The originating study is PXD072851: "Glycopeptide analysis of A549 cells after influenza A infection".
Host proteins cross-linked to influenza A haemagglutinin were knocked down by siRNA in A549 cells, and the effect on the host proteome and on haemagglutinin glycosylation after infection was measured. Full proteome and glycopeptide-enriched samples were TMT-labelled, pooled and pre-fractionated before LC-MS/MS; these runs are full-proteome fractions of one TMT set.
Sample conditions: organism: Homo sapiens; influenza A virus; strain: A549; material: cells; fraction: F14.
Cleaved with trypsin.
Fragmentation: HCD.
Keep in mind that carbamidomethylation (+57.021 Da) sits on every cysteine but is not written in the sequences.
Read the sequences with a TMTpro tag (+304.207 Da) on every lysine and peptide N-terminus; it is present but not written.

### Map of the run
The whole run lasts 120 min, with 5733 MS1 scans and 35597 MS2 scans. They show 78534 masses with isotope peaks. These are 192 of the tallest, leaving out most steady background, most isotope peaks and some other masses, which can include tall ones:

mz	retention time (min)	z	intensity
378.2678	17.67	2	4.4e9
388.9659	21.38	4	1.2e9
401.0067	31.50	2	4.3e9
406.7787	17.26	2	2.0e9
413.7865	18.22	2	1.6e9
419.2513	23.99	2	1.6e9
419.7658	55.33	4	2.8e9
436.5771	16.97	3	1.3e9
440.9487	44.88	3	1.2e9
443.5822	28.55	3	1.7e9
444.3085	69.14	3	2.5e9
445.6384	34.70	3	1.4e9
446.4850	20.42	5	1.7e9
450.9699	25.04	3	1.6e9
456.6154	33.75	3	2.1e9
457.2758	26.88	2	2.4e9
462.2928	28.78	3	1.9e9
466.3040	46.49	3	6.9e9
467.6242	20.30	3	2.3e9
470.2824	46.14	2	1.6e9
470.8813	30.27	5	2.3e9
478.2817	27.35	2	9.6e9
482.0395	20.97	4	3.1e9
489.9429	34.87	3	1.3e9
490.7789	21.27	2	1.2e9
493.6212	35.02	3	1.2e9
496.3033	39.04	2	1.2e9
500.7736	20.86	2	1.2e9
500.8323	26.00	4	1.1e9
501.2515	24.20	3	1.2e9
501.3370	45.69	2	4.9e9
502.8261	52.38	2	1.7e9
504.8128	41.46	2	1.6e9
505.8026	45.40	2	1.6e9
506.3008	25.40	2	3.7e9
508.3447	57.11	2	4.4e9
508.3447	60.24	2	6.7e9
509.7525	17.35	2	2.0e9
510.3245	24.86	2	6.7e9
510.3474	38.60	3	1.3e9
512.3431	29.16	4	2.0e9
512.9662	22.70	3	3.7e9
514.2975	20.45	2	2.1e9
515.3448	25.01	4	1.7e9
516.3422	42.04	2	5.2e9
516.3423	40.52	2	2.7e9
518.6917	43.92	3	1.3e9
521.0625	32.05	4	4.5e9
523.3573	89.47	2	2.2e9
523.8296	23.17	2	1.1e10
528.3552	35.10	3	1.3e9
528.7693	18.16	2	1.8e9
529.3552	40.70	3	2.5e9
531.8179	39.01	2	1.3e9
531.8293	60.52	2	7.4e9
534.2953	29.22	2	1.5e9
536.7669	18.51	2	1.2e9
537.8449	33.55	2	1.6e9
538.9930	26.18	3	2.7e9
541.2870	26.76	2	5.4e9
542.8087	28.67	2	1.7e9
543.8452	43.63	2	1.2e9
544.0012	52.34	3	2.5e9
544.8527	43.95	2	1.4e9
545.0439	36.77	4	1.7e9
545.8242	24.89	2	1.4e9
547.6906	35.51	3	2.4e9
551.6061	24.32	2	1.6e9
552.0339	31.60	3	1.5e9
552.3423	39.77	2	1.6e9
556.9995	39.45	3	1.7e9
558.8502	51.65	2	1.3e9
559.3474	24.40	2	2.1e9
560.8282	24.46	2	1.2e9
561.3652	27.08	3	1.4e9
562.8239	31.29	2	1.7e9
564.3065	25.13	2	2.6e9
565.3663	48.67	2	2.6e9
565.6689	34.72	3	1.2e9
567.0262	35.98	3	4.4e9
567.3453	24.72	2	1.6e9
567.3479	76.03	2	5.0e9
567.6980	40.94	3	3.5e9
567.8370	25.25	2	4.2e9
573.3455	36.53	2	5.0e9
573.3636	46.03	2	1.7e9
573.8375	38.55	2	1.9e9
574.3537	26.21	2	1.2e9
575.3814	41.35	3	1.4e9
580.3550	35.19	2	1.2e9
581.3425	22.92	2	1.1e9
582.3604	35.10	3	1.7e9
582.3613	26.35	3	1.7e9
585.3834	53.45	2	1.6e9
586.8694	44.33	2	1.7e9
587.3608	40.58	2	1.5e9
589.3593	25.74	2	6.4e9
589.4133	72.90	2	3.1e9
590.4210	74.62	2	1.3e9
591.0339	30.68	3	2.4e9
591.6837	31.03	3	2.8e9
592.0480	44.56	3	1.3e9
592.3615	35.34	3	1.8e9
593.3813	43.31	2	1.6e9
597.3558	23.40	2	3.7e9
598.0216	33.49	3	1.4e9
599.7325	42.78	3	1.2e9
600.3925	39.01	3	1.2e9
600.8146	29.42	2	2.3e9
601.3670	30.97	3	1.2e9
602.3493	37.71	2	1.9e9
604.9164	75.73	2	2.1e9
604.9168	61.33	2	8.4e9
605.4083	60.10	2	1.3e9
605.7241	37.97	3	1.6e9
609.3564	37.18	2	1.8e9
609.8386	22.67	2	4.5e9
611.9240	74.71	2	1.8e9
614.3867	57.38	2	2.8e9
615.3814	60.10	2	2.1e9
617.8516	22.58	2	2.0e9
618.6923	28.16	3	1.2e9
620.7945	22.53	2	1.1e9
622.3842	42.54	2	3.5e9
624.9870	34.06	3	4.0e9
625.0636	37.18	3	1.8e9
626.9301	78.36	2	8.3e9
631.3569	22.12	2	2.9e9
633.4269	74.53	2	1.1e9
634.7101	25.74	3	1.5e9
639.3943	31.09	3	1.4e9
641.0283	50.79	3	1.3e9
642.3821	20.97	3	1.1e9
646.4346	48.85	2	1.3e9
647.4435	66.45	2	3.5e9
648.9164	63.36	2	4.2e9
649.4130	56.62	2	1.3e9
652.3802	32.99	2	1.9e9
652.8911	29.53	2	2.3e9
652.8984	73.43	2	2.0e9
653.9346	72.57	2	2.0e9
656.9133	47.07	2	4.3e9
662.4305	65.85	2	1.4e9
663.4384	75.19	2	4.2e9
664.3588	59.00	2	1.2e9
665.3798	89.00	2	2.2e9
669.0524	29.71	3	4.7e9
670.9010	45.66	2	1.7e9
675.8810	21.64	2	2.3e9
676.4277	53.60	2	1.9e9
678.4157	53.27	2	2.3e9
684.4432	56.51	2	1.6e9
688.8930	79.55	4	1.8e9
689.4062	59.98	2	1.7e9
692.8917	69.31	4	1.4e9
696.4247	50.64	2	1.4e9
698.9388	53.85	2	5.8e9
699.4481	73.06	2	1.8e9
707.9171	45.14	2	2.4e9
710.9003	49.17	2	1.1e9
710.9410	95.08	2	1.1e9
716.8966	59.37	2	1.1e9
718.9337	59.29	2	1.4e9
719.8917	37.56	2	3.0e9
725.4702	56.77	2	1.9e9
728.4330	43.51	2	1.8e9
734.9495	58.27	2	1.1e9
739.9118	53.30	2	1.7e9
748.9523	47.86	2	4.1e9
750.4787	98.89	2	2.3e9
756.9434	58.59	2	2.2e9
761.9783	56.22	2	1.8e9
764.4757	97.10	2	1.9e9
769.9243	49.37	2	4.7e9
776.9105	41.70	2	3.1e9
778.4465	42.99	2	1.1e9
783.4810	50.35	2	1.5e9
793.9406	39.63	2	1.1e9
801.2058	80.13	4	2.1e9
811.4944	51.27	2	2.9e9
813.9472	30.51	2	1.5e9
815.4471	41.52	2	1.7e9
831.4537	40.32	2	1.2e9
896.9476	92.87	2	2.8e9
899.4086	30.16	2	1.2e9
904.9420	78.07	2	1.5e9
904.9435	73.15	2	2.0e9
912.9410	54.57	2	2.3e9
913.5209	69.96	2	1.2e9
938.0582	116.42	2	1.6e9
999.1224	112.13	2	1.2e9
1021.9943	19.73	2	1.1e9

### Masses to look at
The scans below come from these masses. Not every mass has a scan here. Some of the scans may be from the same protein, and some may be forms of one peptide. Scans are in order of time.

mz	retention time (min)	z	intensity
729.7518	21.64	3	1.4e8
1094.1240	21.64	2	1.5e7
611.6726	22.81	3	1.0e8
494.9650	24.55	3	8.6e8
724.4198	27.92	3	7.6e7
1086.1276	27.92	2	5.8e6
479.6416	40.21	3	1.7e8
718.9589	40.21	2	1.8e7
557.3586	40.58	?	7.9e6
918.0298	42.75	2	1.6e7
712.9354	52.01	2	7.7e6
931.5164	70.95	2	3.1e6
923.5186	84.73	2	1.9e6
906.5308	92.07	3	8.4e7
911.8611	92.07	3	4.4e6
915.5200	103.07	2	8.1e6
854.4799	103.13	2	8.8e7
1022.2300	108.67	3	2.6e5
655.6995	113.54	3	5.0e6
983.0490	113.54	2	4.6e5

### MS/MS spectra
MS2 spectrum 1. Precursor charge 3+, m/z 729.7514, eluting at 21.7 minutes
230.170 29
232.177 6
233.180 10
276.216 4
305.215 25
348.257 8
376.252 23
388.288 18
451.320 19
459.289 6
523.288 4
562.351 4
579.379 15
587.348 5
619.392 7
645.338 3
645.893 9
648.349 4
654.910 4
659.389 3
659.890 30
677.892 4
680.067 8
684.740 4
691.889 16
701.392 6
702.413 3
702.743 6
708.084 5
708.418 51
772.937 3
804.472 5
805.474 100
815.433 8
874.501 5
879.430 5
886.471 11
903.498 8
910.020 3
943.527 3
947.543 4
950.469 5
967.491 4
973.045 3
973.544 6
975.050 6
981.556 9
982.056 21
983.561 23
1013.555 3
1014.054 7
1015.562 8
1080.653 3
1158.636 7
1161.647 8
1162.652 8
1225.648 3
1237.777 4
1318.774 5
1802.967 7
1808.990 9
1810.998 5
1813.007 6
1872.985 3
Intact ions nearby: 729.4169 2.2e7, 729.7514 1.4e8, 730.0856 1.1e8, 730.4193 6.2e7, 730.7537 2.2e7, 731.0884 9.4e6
Matched peaks: 451.320 -> y1; 579.379 -> y2; 708.418 -> y3; 805.474 -> y4; 1237.777 -> y5; 619.392 -> y5^2; 654.910 -> y6^2; 376.252 -> b1; 523.288 -> b2; 879.430 -> b5; 950.469 -> b6; 691.889 -> b7^2; 562.351 -> y2-NH3; 459.289 -> b2-CH4SO; 587.348 -> b3-CH4SO; 701.392 -> b4-CH4SO; 815.433 -> b5-CH4SO; 886.471 -> b6-CH4SO; 1318.774 -> b7-CH4SO; 348.257 -> a1; 305.215 -> whole tag
Top hit: AM[Oxidation]QNNAKPEQK [99%]

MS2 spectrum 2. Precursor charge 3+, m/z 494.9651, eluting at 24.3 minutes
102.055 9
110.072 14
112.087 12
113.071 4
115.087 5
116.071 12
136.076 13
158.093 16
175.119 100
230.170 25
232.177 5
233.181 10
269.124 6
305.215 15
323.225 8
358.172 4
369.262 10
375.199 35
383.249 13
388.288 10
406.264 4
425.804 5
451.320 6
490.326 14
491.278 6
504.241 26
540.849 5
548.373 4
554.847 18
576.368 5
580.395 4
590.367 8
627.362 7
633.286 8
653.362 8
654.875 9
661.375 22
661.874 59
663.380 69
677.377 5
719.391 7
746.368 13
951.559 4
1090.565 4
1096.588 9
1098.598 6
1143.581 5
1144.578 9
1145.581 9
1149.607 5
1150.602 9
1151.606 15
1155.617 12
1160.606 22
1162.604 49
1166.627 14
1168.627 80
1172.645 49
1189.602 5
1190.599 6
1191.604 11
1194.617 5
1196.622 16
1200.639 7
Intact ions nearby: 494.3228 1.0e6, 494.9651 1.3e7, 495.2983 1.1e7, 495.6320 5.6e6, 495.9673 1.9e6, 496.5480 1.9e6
Matched peaks: 175.119 -> y1; 375.199 -> y3; 504.241 -> y4; 633.286 -> y5; 746.368 -> y6; 369.262 -> b1^2; 425.804 -> b2^2; 490.326 -> b3^2; 554.847 -> b4^2; 590.367 -> b5^2; 158.093 -> y1-NH3; 358.172 -> y3-NH3; 102.055 -> immonium E; 112.087 -> immonium R-NH3; 305.215 -> whole tag
Top hit: KIEEAER [75%]; else KLEEAER [20%]
Mass alone cannot separate the I and L versions.

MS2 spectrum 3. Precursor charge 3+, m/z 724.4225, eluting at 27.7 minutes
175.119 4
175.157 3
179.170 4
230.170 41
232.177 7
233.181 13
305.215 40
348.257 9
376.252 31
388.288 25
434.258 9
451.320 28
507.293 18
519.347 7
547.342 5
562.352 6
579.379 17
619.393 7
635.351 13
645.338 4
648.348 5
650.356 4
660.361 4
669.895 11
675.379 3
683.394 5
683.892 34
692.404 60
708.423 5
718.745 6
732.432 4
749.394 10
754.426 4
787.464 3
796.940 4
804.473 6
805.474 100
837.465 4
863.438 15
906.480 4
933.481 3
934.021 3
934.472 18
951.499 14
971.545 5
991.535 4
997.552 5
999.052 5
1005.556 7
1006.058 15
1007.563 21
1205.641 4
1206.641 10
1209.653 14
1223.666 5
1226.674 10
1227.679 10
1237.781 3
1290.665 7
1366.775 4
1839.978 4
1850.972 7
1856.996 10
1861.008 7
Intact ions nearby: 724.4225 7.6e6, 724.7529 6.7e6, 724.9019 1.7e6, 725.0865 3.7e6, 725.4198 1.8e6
Compared with scan 1, this peptide measures about 15.99 Da lighter. The peaks in common include that scan's b1, y1, y2, y3, y4, y5 and y5^2. Shifted by that mass, divided by the ion's charge: scan 1's b2 to 507.293, b5 to 863.438, b6 to 934.472, b7^2 to 683.892.
Matched peaks: 451.320 -> y1; 579.379 -> y2; 708.423 -> y3; 805.474 -> y4; 1237.781 -> y5; 619.393 -> y5^2; 376.252 -> b1; 507.293 -> b2; 635.351 -> b3; 749.394 -> b4; 863.438 -> b5; 934.472 -> b6; 1366.775 -> b7; 683.892 -> b7^2; 796.940 -> b9^2; 562.352 -> y2-NH3; 787.464 -> y4-H2O; 675.379 -> b7-NH3^2; 348.257 -> a1; 906.480 -> a6; 718.745 -> parent-NH3^3; 732.432 -> int NNAK; 305.215 -> whole tag
Top hit: AMQNNAKPEQK [99%]

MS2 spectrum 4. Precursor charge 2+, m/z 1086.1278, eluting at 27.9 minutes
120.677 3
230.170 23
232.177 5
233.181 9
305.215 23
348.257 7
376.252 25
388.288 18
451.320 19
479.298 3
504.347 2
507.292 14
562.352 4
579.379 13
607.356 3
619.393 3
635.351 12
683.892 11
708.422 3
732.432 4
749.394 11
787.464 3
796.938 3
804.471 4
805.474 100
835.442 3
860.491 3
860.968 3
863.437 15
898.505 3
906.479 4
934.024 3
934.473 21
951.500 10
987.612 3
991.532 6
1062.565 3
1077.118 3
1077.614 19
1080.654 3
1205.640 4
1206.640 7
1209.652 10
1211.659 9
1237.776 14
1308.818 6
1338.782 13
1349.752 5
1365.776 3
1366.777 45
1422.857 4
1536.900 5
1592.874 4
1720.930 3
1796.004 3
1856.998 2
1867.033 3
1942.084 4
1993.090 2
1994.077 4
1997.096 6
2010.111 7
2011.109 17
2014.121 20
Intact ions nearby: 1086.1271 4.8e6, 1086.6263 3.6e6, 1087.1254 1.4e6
The same neutral mass as scan 3, at another charge and at about the same time. Shared peaks include that scan's b7^2, b9^2, y1, y2, y3, y4, y5 and y5^2.
Matched peaks: 451.320 -> y1; 579.379 -> y2; 708.422 -> y3; 805.474 -> y4; 1237.776 -> y5; 619.393 -> y5^2; 1308.818 -> y6; 1422.857 -> y7; 1536.900 -> y8; 1796.004 -> y10; 898.505 -> y10^2; 376.252 -> b1; 507.292 -> b2; 635.351 -> b3; 749.394 -> b4; 863.437 -> b5; 934.473 -> b6; 1366.777 -> b7; 683.892 -> b7^2; 1592.874 -> b9; 796.938 -> b9^2; 1720.930 -> b10; 860.968 -> b10^2; 562.352 -> y2-NH3; 787.464 -> y4-H2O; 1349.752 -> b7-NH3; 348.257 -> a1; 479.298 -> a2; 607.356 -> a3; 835.442 -> a5; 906.479 -> a6; 1338.782 -> a7; 1077.118 -> parent-H2O^2; 1077.614 -> parent-NH3^2; 504.347 -> int AK; 732.432 -> int NNAK; 305.215 -> whole tag
Top hit: AMQNNAKPEQK [99%]

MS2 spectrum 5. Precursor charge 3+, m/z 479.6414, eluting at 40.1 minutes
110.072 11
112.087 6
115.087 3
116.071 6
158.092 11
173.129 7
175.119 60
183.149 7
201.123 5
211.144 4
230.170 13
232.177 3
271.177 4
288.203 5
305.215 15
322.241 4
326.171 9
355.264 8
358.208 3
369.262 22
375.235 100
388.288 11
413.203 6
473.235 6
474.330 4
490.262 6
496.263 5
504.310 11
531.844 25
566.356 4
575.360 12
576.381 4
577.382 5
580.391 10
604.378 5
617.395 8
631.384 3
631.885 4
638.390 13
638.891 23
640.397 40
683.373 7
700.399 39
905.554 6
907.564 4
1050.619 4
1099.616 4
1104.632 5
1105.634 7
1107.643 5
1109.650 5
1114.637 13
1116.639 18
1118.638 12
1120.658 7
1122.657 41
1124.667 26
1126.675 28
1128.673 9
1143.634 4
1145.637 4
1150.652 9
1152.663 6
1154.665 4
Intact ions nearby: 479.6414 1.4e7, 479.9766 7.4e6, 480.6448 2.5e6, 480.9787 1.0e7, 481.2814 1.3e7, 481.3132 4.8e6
Matched peaks: 175.119 -> y1; 288.203 -> y2; 375.235 -> y3; 490.262 -> y4; 700.399 -> y6; 369.262 -> b1^2; 474.330 -> b3^2; 531.844 -> b4^2; 575.360 -> b5^2; 158.092 -> y1-NH3; 271.177 -> y2-NH3; 358.208 -> y3-NH3; 473.235 -> y4-NH3; 683.373 -> y6-NH3; 566.356 -> b5-H2O^2; 326.171 -> int PID; 413.203 -> int PIDS; 112.087 -> immonium R-NH3; 305.215 -> whole tag
Top hit: KPIDSLR [99%]

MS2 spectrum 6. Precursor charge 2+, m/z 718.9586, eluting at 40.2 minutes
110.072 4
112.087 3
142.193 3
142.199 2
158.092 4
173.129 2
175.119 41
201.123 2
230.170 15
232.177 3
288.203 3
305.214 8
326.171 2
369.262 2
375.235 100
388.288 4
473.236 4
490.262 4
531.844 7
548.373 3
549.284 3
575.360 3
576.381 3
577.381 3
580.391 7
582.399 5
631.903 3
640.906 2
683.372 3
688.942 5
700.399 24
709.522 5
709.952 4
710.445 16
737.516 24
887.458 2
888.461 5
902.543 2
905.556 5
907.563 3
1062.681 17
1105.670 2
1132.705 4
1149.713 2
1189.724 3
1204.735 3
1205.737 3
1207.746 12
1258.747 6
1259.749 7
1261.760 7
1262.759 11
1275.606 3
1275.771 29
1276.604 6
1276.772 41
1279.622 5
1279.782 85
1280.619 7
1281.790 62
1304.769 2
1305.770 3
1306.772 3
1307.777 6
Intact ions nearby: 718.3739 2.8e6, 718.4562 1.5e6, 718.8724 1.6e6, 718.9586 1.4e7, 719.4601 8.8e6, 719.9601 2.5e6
The same neutral mass as scan 5, in a different charge state and at about the same time. Shared peaks include that scan's b4^2, b5^2, y1, y2, y3, y4 and y6.
Matched peaks: 175.119 -> y1; 288.203 -> y2; 375.235 -> y3; 490.262 -> y4; 700.399 -> y6; 737.516 -> b1; 1062.681 -> b4; 531.844 -> b4^2; 1149.713 -> b5; 575.360 -> b5^2; 631.903 -> b6^2; 158.092 -> y1-NH3; 473.236 -> y4-NH3; 683.372 -> y6-NH3; 709.522 -> a1; 709.952 -> parent-H2O^2; 710.445 -> parent-NH3^2; 326.171 -> int PID; 112.087 -> immonium R-NH3; 305.214 -> whole tag
Top hit: KPIDSLR [95%]

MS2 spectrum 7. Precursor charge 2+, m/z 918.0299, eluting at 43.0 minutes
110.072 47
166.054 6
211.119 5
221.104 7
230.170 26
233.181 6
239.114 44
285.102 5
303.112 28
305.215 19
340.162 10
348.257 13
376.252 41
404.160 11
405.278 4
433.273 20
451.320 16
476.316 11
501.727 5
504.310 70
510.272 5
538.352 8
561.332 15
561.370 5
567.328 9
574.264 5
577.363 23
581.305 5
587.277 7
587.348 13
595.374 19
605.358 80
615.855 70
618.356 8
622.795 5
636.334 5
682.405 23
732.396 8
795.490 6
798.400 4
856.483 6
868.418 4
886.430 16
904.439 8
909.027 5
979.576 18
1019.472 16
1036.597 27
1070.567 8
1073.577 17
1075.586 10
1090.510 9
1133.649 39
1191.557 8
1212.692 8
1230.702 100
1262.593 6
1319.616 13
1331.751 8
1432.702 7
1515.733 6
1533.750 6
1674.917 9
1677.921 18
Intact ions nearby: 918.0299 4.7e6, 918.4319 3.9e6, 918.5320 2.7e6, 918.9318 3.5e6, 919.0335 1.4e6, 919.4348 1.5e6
Matched peaks: 451.320 -> y1; 538.352 -> y2; 595.374 -> y3; 682.405 -> y4; 795.490 -> y5; 979.576 -> y7; 1036.597 -> y8; 1133.649 -> y9; 567.328 -> y9^2; 1230.702 -> y10; 615.855 -> y10^2; 1331.751 -> y11; 376.252 -> b1; 504.310 -> b2; 605.358 -> b3; 856.483 -> b6; 1212.692 -> y10-H2O; 587.348 -> b3-H2O; 348.257 -> a1; 476.316 -> a2; 577.363 -> a3; 909.027 -> parent-H2O^2; 305.215 -> whole tag
Top hit: AQTPPGPSLSGSK [99%]

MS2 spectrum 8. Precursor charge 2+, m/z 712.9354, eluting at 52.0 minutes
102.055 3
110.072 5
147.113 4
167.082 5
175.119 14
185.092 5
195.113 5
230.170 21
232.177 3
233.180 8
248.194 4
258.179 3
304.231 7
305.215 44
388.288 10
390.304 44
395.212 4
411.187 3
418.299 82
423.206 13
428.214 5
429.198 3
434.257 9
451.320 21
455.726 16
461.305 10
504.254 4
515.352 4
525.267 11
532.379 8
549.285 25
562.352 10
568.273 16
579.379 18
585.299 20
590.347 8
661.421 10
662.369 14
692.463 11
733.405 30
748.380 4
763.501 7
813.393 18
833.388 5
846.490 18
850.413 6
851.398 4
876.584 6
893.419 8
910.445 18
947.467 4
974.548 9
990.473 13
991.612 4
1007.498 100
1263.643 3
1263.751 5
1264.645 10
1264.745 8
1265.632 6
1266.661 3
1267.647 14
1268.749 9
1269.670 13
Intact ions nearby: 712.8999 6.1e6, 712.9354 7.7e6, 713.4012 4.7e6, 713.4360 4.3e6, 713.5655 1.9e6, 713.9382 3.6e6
Matched peaks: 451.320 -> y1; 579.379 -> y2; 692.463 -> y3; 763.501 -> y4; 876.584 -> y5; 991.612 -> y6; 434.257 -> b1; 549.285 -> b2; 662.369 -> b3; 733.405 -> b4; 846.490 -> b5; 974.548 -> b6; 562.352 -> y2-NH3; 102.055 -> immonium E; 305.215 -> whole tag
Top hit: EDLAIQK [75%]; else EDIALQK [20%]
Mass alone cannot separate the I and L versions.

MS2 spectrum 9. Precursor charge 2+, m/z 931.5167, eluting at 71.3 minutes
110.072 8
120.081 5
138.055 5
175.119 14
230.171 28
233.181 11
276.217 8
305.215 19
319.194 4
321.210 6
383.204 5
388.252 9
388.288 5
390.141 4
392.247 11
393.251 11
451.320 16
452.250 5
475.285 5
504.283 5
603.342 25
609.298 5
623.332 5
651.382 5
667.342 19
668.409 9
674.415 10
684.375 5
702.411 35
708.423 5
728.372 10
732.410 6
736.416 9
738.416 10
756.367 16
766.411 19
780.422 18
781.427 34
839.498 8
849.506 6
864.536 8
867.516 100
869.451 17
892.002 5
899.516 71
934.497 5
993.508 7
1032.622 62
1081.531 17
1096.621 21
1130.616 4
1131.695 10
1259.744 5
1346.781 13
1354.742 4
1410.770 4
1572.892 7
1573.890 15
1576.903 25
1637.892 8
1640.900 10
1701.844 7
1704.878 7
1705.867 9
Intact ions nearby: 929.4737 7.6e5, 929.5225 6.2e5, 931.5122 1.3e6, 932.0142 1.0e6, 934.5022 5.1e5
Matched peaks: 175.119 -> y1; 732.410 -> y6; 1096.621 -> y10; 1410.770 -> y13; 452.250 -> b1; 667.342 -> b3; 766.411 -> b4; 934.497 -> b6; 1130.616 -> b8; 668.409 -> y6-CH4SO; 864.536 -> y8-CH4SO; 1032.622 -> y10-CH4SO; 1131.695 -> y11-CH4SO; 1259.744 -> y12-CH4SO; 1346.781 -> y13-CH4SO; 475.285 -> b2-CH4SO; 603.342 -> b3-CH4SO; 702.411 -> b4-CH4SO; 738.416 -> a4; 899.516 -> parent-CH4SO^2; 305.215 -> whole tag
Top hit: M[Oxidation]SQVPAPVPLM[Oxidation]SLR [90%]

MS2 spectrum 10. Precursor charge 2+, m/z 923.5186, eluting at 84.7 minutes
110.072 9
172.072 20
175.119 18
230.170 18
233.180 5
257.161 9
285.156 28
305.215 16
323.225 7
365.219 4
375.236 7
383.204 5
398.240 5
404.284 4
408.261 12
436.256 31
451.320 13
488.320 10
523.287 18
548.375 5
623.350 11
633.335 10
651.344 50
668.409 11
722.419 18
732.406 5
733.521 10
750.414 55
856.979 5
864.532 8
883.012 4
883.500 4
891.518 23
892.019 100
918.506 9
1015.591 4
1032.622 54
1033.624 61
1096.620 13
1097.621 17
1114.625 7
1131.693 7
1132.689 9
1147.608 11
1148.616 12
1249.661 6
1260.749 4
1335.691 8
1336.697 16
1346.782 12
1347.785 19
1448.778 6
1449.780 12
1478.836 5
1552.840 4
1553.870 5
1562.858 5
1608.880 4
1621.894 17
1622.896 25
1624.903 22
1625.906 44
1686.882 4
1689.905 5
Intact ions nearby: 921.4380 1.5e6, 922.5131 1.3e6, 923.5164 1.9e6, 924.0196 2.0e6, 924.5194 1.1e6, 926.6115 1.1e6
Relative to scan 9, the neutral mass is about 16.00 Da lighter. Recurring here: scan 9's y1, y6 and y10. Moved by the same mass: scan 9's b1 to 436.256, b3 to 651.344, b4 to 750.414, b6 to 918.506, b8 to 1114.625.
Matched peaks: 175.119 -> y1; 375.236 -> y3; 732.406 -> y6; 1096.620 -> y10; 436.256 -> b1; 523.287 -> b2; 651.344 -> b3; 750.414 -> b4; 918.506 -> b6; 1114.625 -> b8; 668.409 -> y6-CH4SO; 864.532 -> y8-CH4SO; 1032.622 -> y10-CH4SO; 1131.693 -> y11-CH4SO; 1346.782 -> y13-CH4SO; 633.335 -> b3-H2O; 408.261 -> a1; 623.350 -> a3; 722.419 -> a4; 891.518 -> parent-CH4SO^2; 365.219 -> int VPAP; 305.215 -> whole tag; 1033.624 -> y10-CH4SO 13C; 1097.621 -> y10 13C; 1347.785 -> y13-CH4SO 13C
Top hit: MSQVPAPVPLM[Oxidation]SLR [99%]

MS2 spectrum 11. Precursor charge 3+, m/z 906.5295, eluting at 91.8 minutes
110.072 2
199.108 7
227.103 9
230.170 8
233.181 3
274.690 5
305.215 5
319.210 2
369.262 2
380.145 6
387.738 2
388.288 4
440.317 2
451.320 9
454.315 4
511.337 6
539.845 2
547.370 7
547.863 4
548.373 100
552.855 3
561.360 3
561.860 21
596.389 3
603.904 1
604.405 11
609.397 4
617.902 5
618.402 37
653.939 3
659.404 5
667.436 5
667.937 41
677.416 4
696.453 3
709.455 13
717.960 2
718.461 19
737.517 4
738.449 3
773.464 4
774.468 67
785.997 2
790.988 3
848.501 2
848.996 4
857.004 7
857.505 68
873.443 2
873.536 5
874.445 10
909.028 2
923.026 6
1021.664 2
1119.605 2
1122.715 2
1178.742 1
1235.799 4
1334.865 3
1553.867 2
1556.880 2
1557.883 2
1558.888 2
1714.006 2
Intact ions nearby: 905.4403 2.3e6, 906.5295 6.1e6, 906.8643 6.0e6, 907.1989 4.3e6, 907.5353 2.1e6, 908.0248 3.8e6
Matched peaks: 451.320 -> y1; 548.373 -> y2; 274.690 -> y2^2; 677.416 -> y3; 774.468 -> y4; 387.738 -> y4^2; 873.536 -> y5; 1119.605 -> y7; 737.517 -> b1; 369.262 -> b1^2; 454.315 -> b3^2; 1021.664 -> b4; 511.337 -> b4^2; 1122.715 -> b5; 561.860 -> b5^2; 1235.799 -> b6; 618.402 -> b6^2; 1334.865 -> b7; 667.937 -> b7^2; 718.461 -> b8^2; 1714.006 -> b10; 857.505 -> b10^2; 923.026 -> b11^2; 659.404 -> y3-H2O; 552.855 -> b5-H2O^2; 609.397 -> b6-H2O^2; 709.455 -> b8-H2O^2; 790.988 -> b9-H2O^2; 848.501 -> b10-H2O^2; 848.996 -> b10-NH3^2; 199.108 -> int PE-CO; 227.103 -> int PE; 380.145 -> int TYD; 305.215 -> whole tag
Top hit: KGINTLVTYDMVPEPK [99%]

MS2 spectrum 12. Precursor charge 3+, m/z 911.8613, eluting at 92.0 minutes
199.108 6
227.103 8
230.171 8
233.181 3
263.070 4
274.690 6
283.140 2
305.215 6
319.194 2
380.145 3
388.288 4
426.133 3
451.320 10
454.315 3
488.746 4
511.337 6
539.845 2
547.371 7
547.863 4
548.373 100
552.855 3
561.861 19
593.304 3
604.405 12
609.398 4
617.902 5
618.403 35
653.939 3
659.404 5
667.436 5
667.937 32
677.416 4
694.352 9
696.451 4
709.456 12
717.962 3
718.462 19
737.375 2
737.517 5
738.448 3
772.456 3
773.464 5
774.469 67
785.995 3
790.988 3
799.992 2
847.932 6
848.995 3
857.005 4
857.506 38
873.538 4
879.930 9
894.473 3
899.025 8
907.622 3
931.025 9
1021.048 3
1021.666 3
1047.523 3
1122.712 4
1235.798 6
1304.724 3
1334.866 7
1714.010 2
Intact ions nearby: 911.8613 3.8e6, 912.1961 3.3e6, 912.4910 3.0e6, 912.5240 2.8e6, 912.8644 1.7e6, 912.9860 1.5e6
Compared with scan 11, the neutral mass is about 16.00 Da heavier. Shared peaks include scan 11's b10, b10^2, y1, y2, y2^2, y3, y4 and y5. Shifted by that mass, divided by the ion's charge: that scan's b11^2 to 931.025.
Matched peaks: 451.320 -> y1; 548.373 -> y2; 274.690 -> y2^2; 677.416 -> y3; 774.469 -> y4; 873.538 -> y5; 737.517 -> b1; 907.622 -> b3; 454.315 -> b3^2; 1021.666 -> b4; 511.337 -> b4^2; 1122.712 -> b5; 561.861 -> b5^2; 1235.798 -> b6; 618.403 -> b6^2; 1334.866 -> b7; 667.937 -> b7^2; 718.462 -> b8^2; 799.992 -> b9^2; 1714.010 -> b10; 857.506 -> b10^2; 931.025 -> b11^2; 659.404 -> y3-H2O; 552.855 -> b5-H2O^2; 609.398 -> b6-H2O^2; 709.456 -> b8-H2O^2; 790.988 -> b9-H2O^2; 848.995 -> b10-NH3^2; 199.108 -> int PE-CO; 227.103 -> int PE; 263.070 -> int DM[Oxidation]; 380.145 -> int TYD; 426.133 -> int YDM[Oxidation]; 305.215 -> whole tag
Top hit: KGINTLVTYDM[Oxidation]VPEPK [99%]

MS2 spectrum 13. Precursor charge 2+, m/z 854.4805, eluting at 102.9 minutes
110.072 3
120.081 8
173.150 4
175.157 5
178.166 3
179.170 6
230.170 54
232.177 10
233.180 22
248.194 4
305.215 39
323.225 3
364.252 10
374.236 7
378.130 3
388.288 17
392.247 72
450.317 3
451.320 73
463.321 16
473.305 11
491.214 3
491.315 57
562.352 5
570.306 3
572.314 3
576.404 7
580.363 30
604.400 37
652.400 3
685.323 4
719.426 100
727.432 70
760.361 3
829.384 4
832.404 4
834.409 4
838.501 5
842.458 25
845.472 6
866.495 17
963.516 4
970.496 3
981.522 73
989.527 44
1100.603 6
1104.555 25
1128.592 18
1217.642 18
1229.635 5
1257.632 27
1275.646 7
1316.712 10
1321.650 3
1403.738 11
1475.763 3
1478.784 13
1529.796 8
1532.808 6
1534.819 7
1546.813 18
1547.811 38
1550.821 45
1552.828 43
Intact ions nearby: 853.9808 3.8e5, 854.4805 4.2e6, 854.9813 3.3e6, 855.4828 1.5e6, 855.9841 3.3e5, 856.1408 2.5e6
Matched peaks: 451.320 -> y1; 580.363 -> y2; 727.432 -> y3; 842.458 -> y4; 989.527 -> y5; 1104.555 -> y6; 1217.642 -> y7; 1316.712 -> y8; 392.247 -> b1; 491.315 -> b2; 604.400 -> b3; 719.426 -> b4; 866.495 -> b5; 981.522 -> b6; 1128.592 -> b7; 1257.632 -> b8; 562.352 -> y2-H2O; 473.305 -> b2-H2O; 963.516 -> b6-H2O; 364.252 -> a1; 463.321 -> a2; 576.404 -> a3; 838.501 -> a5; 1100.603 -> a7; 1229.635 -> a8; 845.472 -> parent-H2O^2; 378.130 -> int DFD; 491.214 -> int LDFD; 120.081 -> immonium F; 305.215 -> whole tag
Top hit: SVLDFDFEK [99%]

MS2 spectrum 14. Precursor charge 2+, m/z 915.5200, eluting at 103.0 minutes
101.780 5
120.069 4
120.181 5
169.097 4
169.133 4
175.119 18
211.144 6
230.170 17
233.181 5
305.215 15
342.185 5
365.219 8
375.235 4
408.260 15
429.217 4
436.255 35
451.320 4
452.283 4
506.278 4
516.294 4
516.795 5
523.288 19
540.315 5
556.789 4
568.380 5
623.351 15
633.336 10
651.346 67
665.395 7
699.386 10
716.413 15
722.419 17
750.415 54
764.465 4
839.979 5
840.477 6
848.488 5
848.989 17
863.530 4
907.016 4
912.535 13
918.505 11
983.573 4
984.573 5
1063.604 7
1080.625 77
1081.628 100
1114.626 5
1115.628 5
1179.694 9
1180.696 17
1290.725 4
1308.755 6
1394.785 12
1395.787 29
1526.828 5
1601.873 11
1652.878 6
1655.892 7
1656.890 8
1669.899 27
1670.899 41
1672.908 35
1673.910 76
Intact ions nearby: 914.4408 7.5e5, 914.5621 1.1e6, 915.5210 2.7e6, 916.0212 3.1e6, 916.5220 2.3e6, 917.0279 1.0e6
Relative to scan 10, the neutral mass is about 16.00 Da lighter. The peaks in common include scan 10's b1, b2, b3, b4, b6, b8, y1 and y3. Shifted by that mass: scan 10's y6 to 716.413, y10 to 1080.625.
Matched peaks: 175.119 -> y1; 375.235 -> y3; 506.278 -> y4; 716.413 -> y6; 912.535 -> y8; 983.573 -> y9; 1080.625 -> y10; 1179.694 -> y11; 1394.785 -> y13; 436.255 -> b1; 523.288 -> b2; 651.346 -> b3; 750.415 -> b4; 918.505 -> b6; 1114.626 -> b8; 699.386 -> y6-NH3; 1063.604 -> y10-NH3; 1290.725 -> y12-NH3; 633.336 -> b3-H2O; 408.260 -> a1; 623.351 -> a3; 722.419 -> a4; 169.097 -> int PA; 211.144 -> int PL; 342.185 -> int PLM; 365.219 -> int VPAP; 429.217 -> int PLMS; 305.215 -> whole tag; 984.573 -> y9 13C; 1081.628 -> y10 13C; 1115.628 -> b8 13C
Top hit: MSQVPAPVPLMSLR [99%]

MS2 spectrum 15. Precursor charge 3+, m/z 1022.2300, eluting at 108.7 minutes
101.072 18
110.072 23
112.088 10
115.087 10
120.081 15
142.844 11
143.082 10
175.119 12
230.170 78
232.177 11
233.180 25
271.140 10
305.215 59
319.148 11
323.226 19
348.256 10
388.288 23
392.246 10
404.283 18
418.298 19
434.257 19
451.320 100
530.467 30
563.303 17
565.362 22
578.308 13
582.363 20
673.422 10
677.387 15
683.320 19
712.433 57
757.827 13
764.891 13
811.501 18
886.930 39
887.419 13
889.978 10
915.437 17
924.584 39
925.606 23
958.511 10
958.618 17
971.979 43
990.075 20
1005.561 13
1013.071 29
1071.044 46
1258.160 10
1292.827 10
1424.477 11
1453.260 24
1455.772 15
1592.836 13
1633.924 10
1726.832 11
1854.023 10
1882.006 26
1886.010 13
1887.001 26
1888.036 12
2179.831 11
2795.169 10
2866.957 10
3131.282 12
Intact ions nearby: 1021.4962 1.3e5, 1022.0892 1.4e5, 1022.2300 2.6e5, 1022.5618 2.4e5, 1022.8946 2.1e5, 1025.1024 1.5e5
Matched peaks: 451.320 -> y1; 565.362 -> y2; 712.433 -> y3; 811.501 -> y4; 924.584 -> y5; 1292.827 -> y9; 392.246 -> b1; 683.320 -> b3; 764.891 -> b8^2; 886.930 -> b10^2; 915.437 -> b11^2; 971.979 -> b12^2; 1071.044 -> b14^2; 1633.924 -> y12-H2O; 120.081 -> immonium F; 305.215 -> whole tag
Top hit: SCMPSNKDEDGLVVLVFNK [99%]

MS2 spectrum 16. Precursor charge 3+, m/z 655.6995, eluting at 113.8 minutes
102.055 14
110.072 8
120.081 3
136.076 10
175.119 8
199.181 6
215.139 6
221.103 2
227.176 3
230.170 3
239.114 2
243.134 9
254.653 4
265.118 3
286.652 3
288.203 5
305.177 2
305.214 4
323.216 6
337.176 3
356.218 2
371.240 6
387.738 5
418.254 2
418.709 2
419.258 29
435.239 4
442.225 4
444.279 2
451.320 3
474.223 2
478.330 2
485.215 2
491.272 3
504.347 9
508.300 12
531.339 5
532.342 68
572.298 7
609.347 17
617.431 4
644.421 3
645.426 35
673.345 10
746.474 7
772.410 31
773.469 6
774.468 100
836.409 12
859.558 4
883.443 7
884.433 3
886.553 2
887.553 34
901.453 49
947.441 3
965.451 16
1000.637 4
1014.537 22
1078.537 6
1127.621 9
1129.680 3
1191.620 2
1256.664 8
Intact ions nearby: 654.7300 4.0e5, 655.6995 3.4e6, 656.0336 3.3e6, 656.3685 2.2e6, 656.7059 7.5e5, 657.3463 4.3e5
Matched peaks: 175.119 -> y1; 288.203 -> y2; 435.239 -> y3; 572.298 -> y4; 286.652 -> y4^2; 673.345 -> y5; 337.176 -> y5^2; 836.409 -> y6; 418.709 -> y6^2; 965.451 -> y7; 1078.537 -> y8; 1191.620 -> y9; 419.258 -> b1; 532.342 -> b2; 645.426 -> b3; 774.468 -> b4; 887.553 -> b5; 1000.637 -> b6; 1129.680 -> b7; 371.240 -> y3-CH4SO; 508.300 -> y4-CH4SO; 254.653 -> y4-CH4SO^2; 609.347 -> y5-CH4SO; 305.177 -> y5-CH4SO^2; 772.410 -> y6-CH4SO; 901.453 -> y7-CH4SO; 947.441 -> y7-H2O; 474.223 -> y7-H2O^2; 1014.537 -> y8-CH4SO; 1127.621 -> y9-CH4SO; 1256.664 -> y10-CH4SO; 504.347 -> a2; 617.431 -> a3; 746.474 -> a4; 859.558 -> a5; 199.181 -> int LL-CO; 215.139 -> int LE-CO; 221.103 -> int TH-H2O; 227.176 -> int LL; 239.114 -> int TH; 243.134 -> int LE; 265.118 -> int YT; 356.218 -> int LLE; 102.055 -> immonium E; 110.072 -> immonium H; 136.076 -> immonium Y; 305.214 -> whole tag
Top hit: NLLELIEYTHM[Oxidation]LR [99%]

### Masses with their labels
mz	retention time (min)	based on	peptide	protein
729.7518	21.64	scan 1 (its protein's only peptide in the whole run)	AM[Oxidation]QNNAKPEQK	ADRM1 (rests on one peptide)
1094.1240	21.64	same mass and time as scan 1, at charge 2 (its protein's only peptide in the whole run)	AM[Oxidation]QNNAKPEQK	ADRM1 (rests on one peptide)
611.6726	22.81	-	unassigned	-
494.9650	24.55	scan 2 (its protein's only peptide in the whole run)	KIEEAER (I or L uncertain)	UBAP1 (or a close relative) (rests on one peptide)
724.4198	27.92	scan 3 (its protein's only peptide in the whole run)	AMQNNAKPEQK	ADRM1 (rests on one peptide)
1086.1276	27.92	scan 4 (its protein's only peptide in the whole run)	AMQNNAKPEQK	ADRM1 (rests on one peptide)
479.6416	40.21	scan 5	KPIDSLR	SRRM2
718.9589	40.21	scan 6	KPIDSLR	SRRM2
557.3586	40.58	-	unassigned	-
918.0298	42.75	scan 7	AQTPPGPSLSGSK	SRRM2
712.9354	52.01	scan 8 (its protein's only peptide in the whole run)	EDLAIQK (I or L uncertain)	RMDN3 (or a close relative) (rests on one peptide)
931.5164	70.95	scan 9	M[Oxidation]SQVPAPVPLM[Oxidation]SLR	SRRM2
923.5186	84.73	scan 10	MSQVPAPVPLM[Oxidation]SLR	SRRM2
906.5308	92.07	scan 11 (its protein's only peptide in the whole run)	KGINTLVTYDMVPEPK	COX5A (rests on one peptide)
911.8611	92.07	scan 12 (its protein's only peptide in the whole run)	KGINTLVTYDM[Oxidation]VPEPK	COX5A (rests on one peptide)
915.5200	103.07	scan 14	MSQVPAPVPLMSLR	SRRM2
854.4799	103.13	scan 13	SVLDFDFEK	USP39
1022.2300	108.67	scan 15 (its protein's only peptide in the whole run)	SCMPSNKDEDGLVVLVFNK	NUP54 (rests on one peptide)
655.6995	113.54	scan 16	NLLELIEYTHM[Oxidation]LR	ATP6V0A2
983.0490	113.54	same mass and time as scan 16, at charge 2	NLLELIEYTHM[Oxidation]LR	ATP6V0A2

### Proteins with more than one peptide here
- Scans 5, 6, 7, 9, 10 and 14: 3 peptides of Serine/arginine repetitive matrix protein 2 (SRRM2, Q9UQ35). These scans cover residues 1001-1013, 2208-2221 and 2680-2686 of its 2752 residues.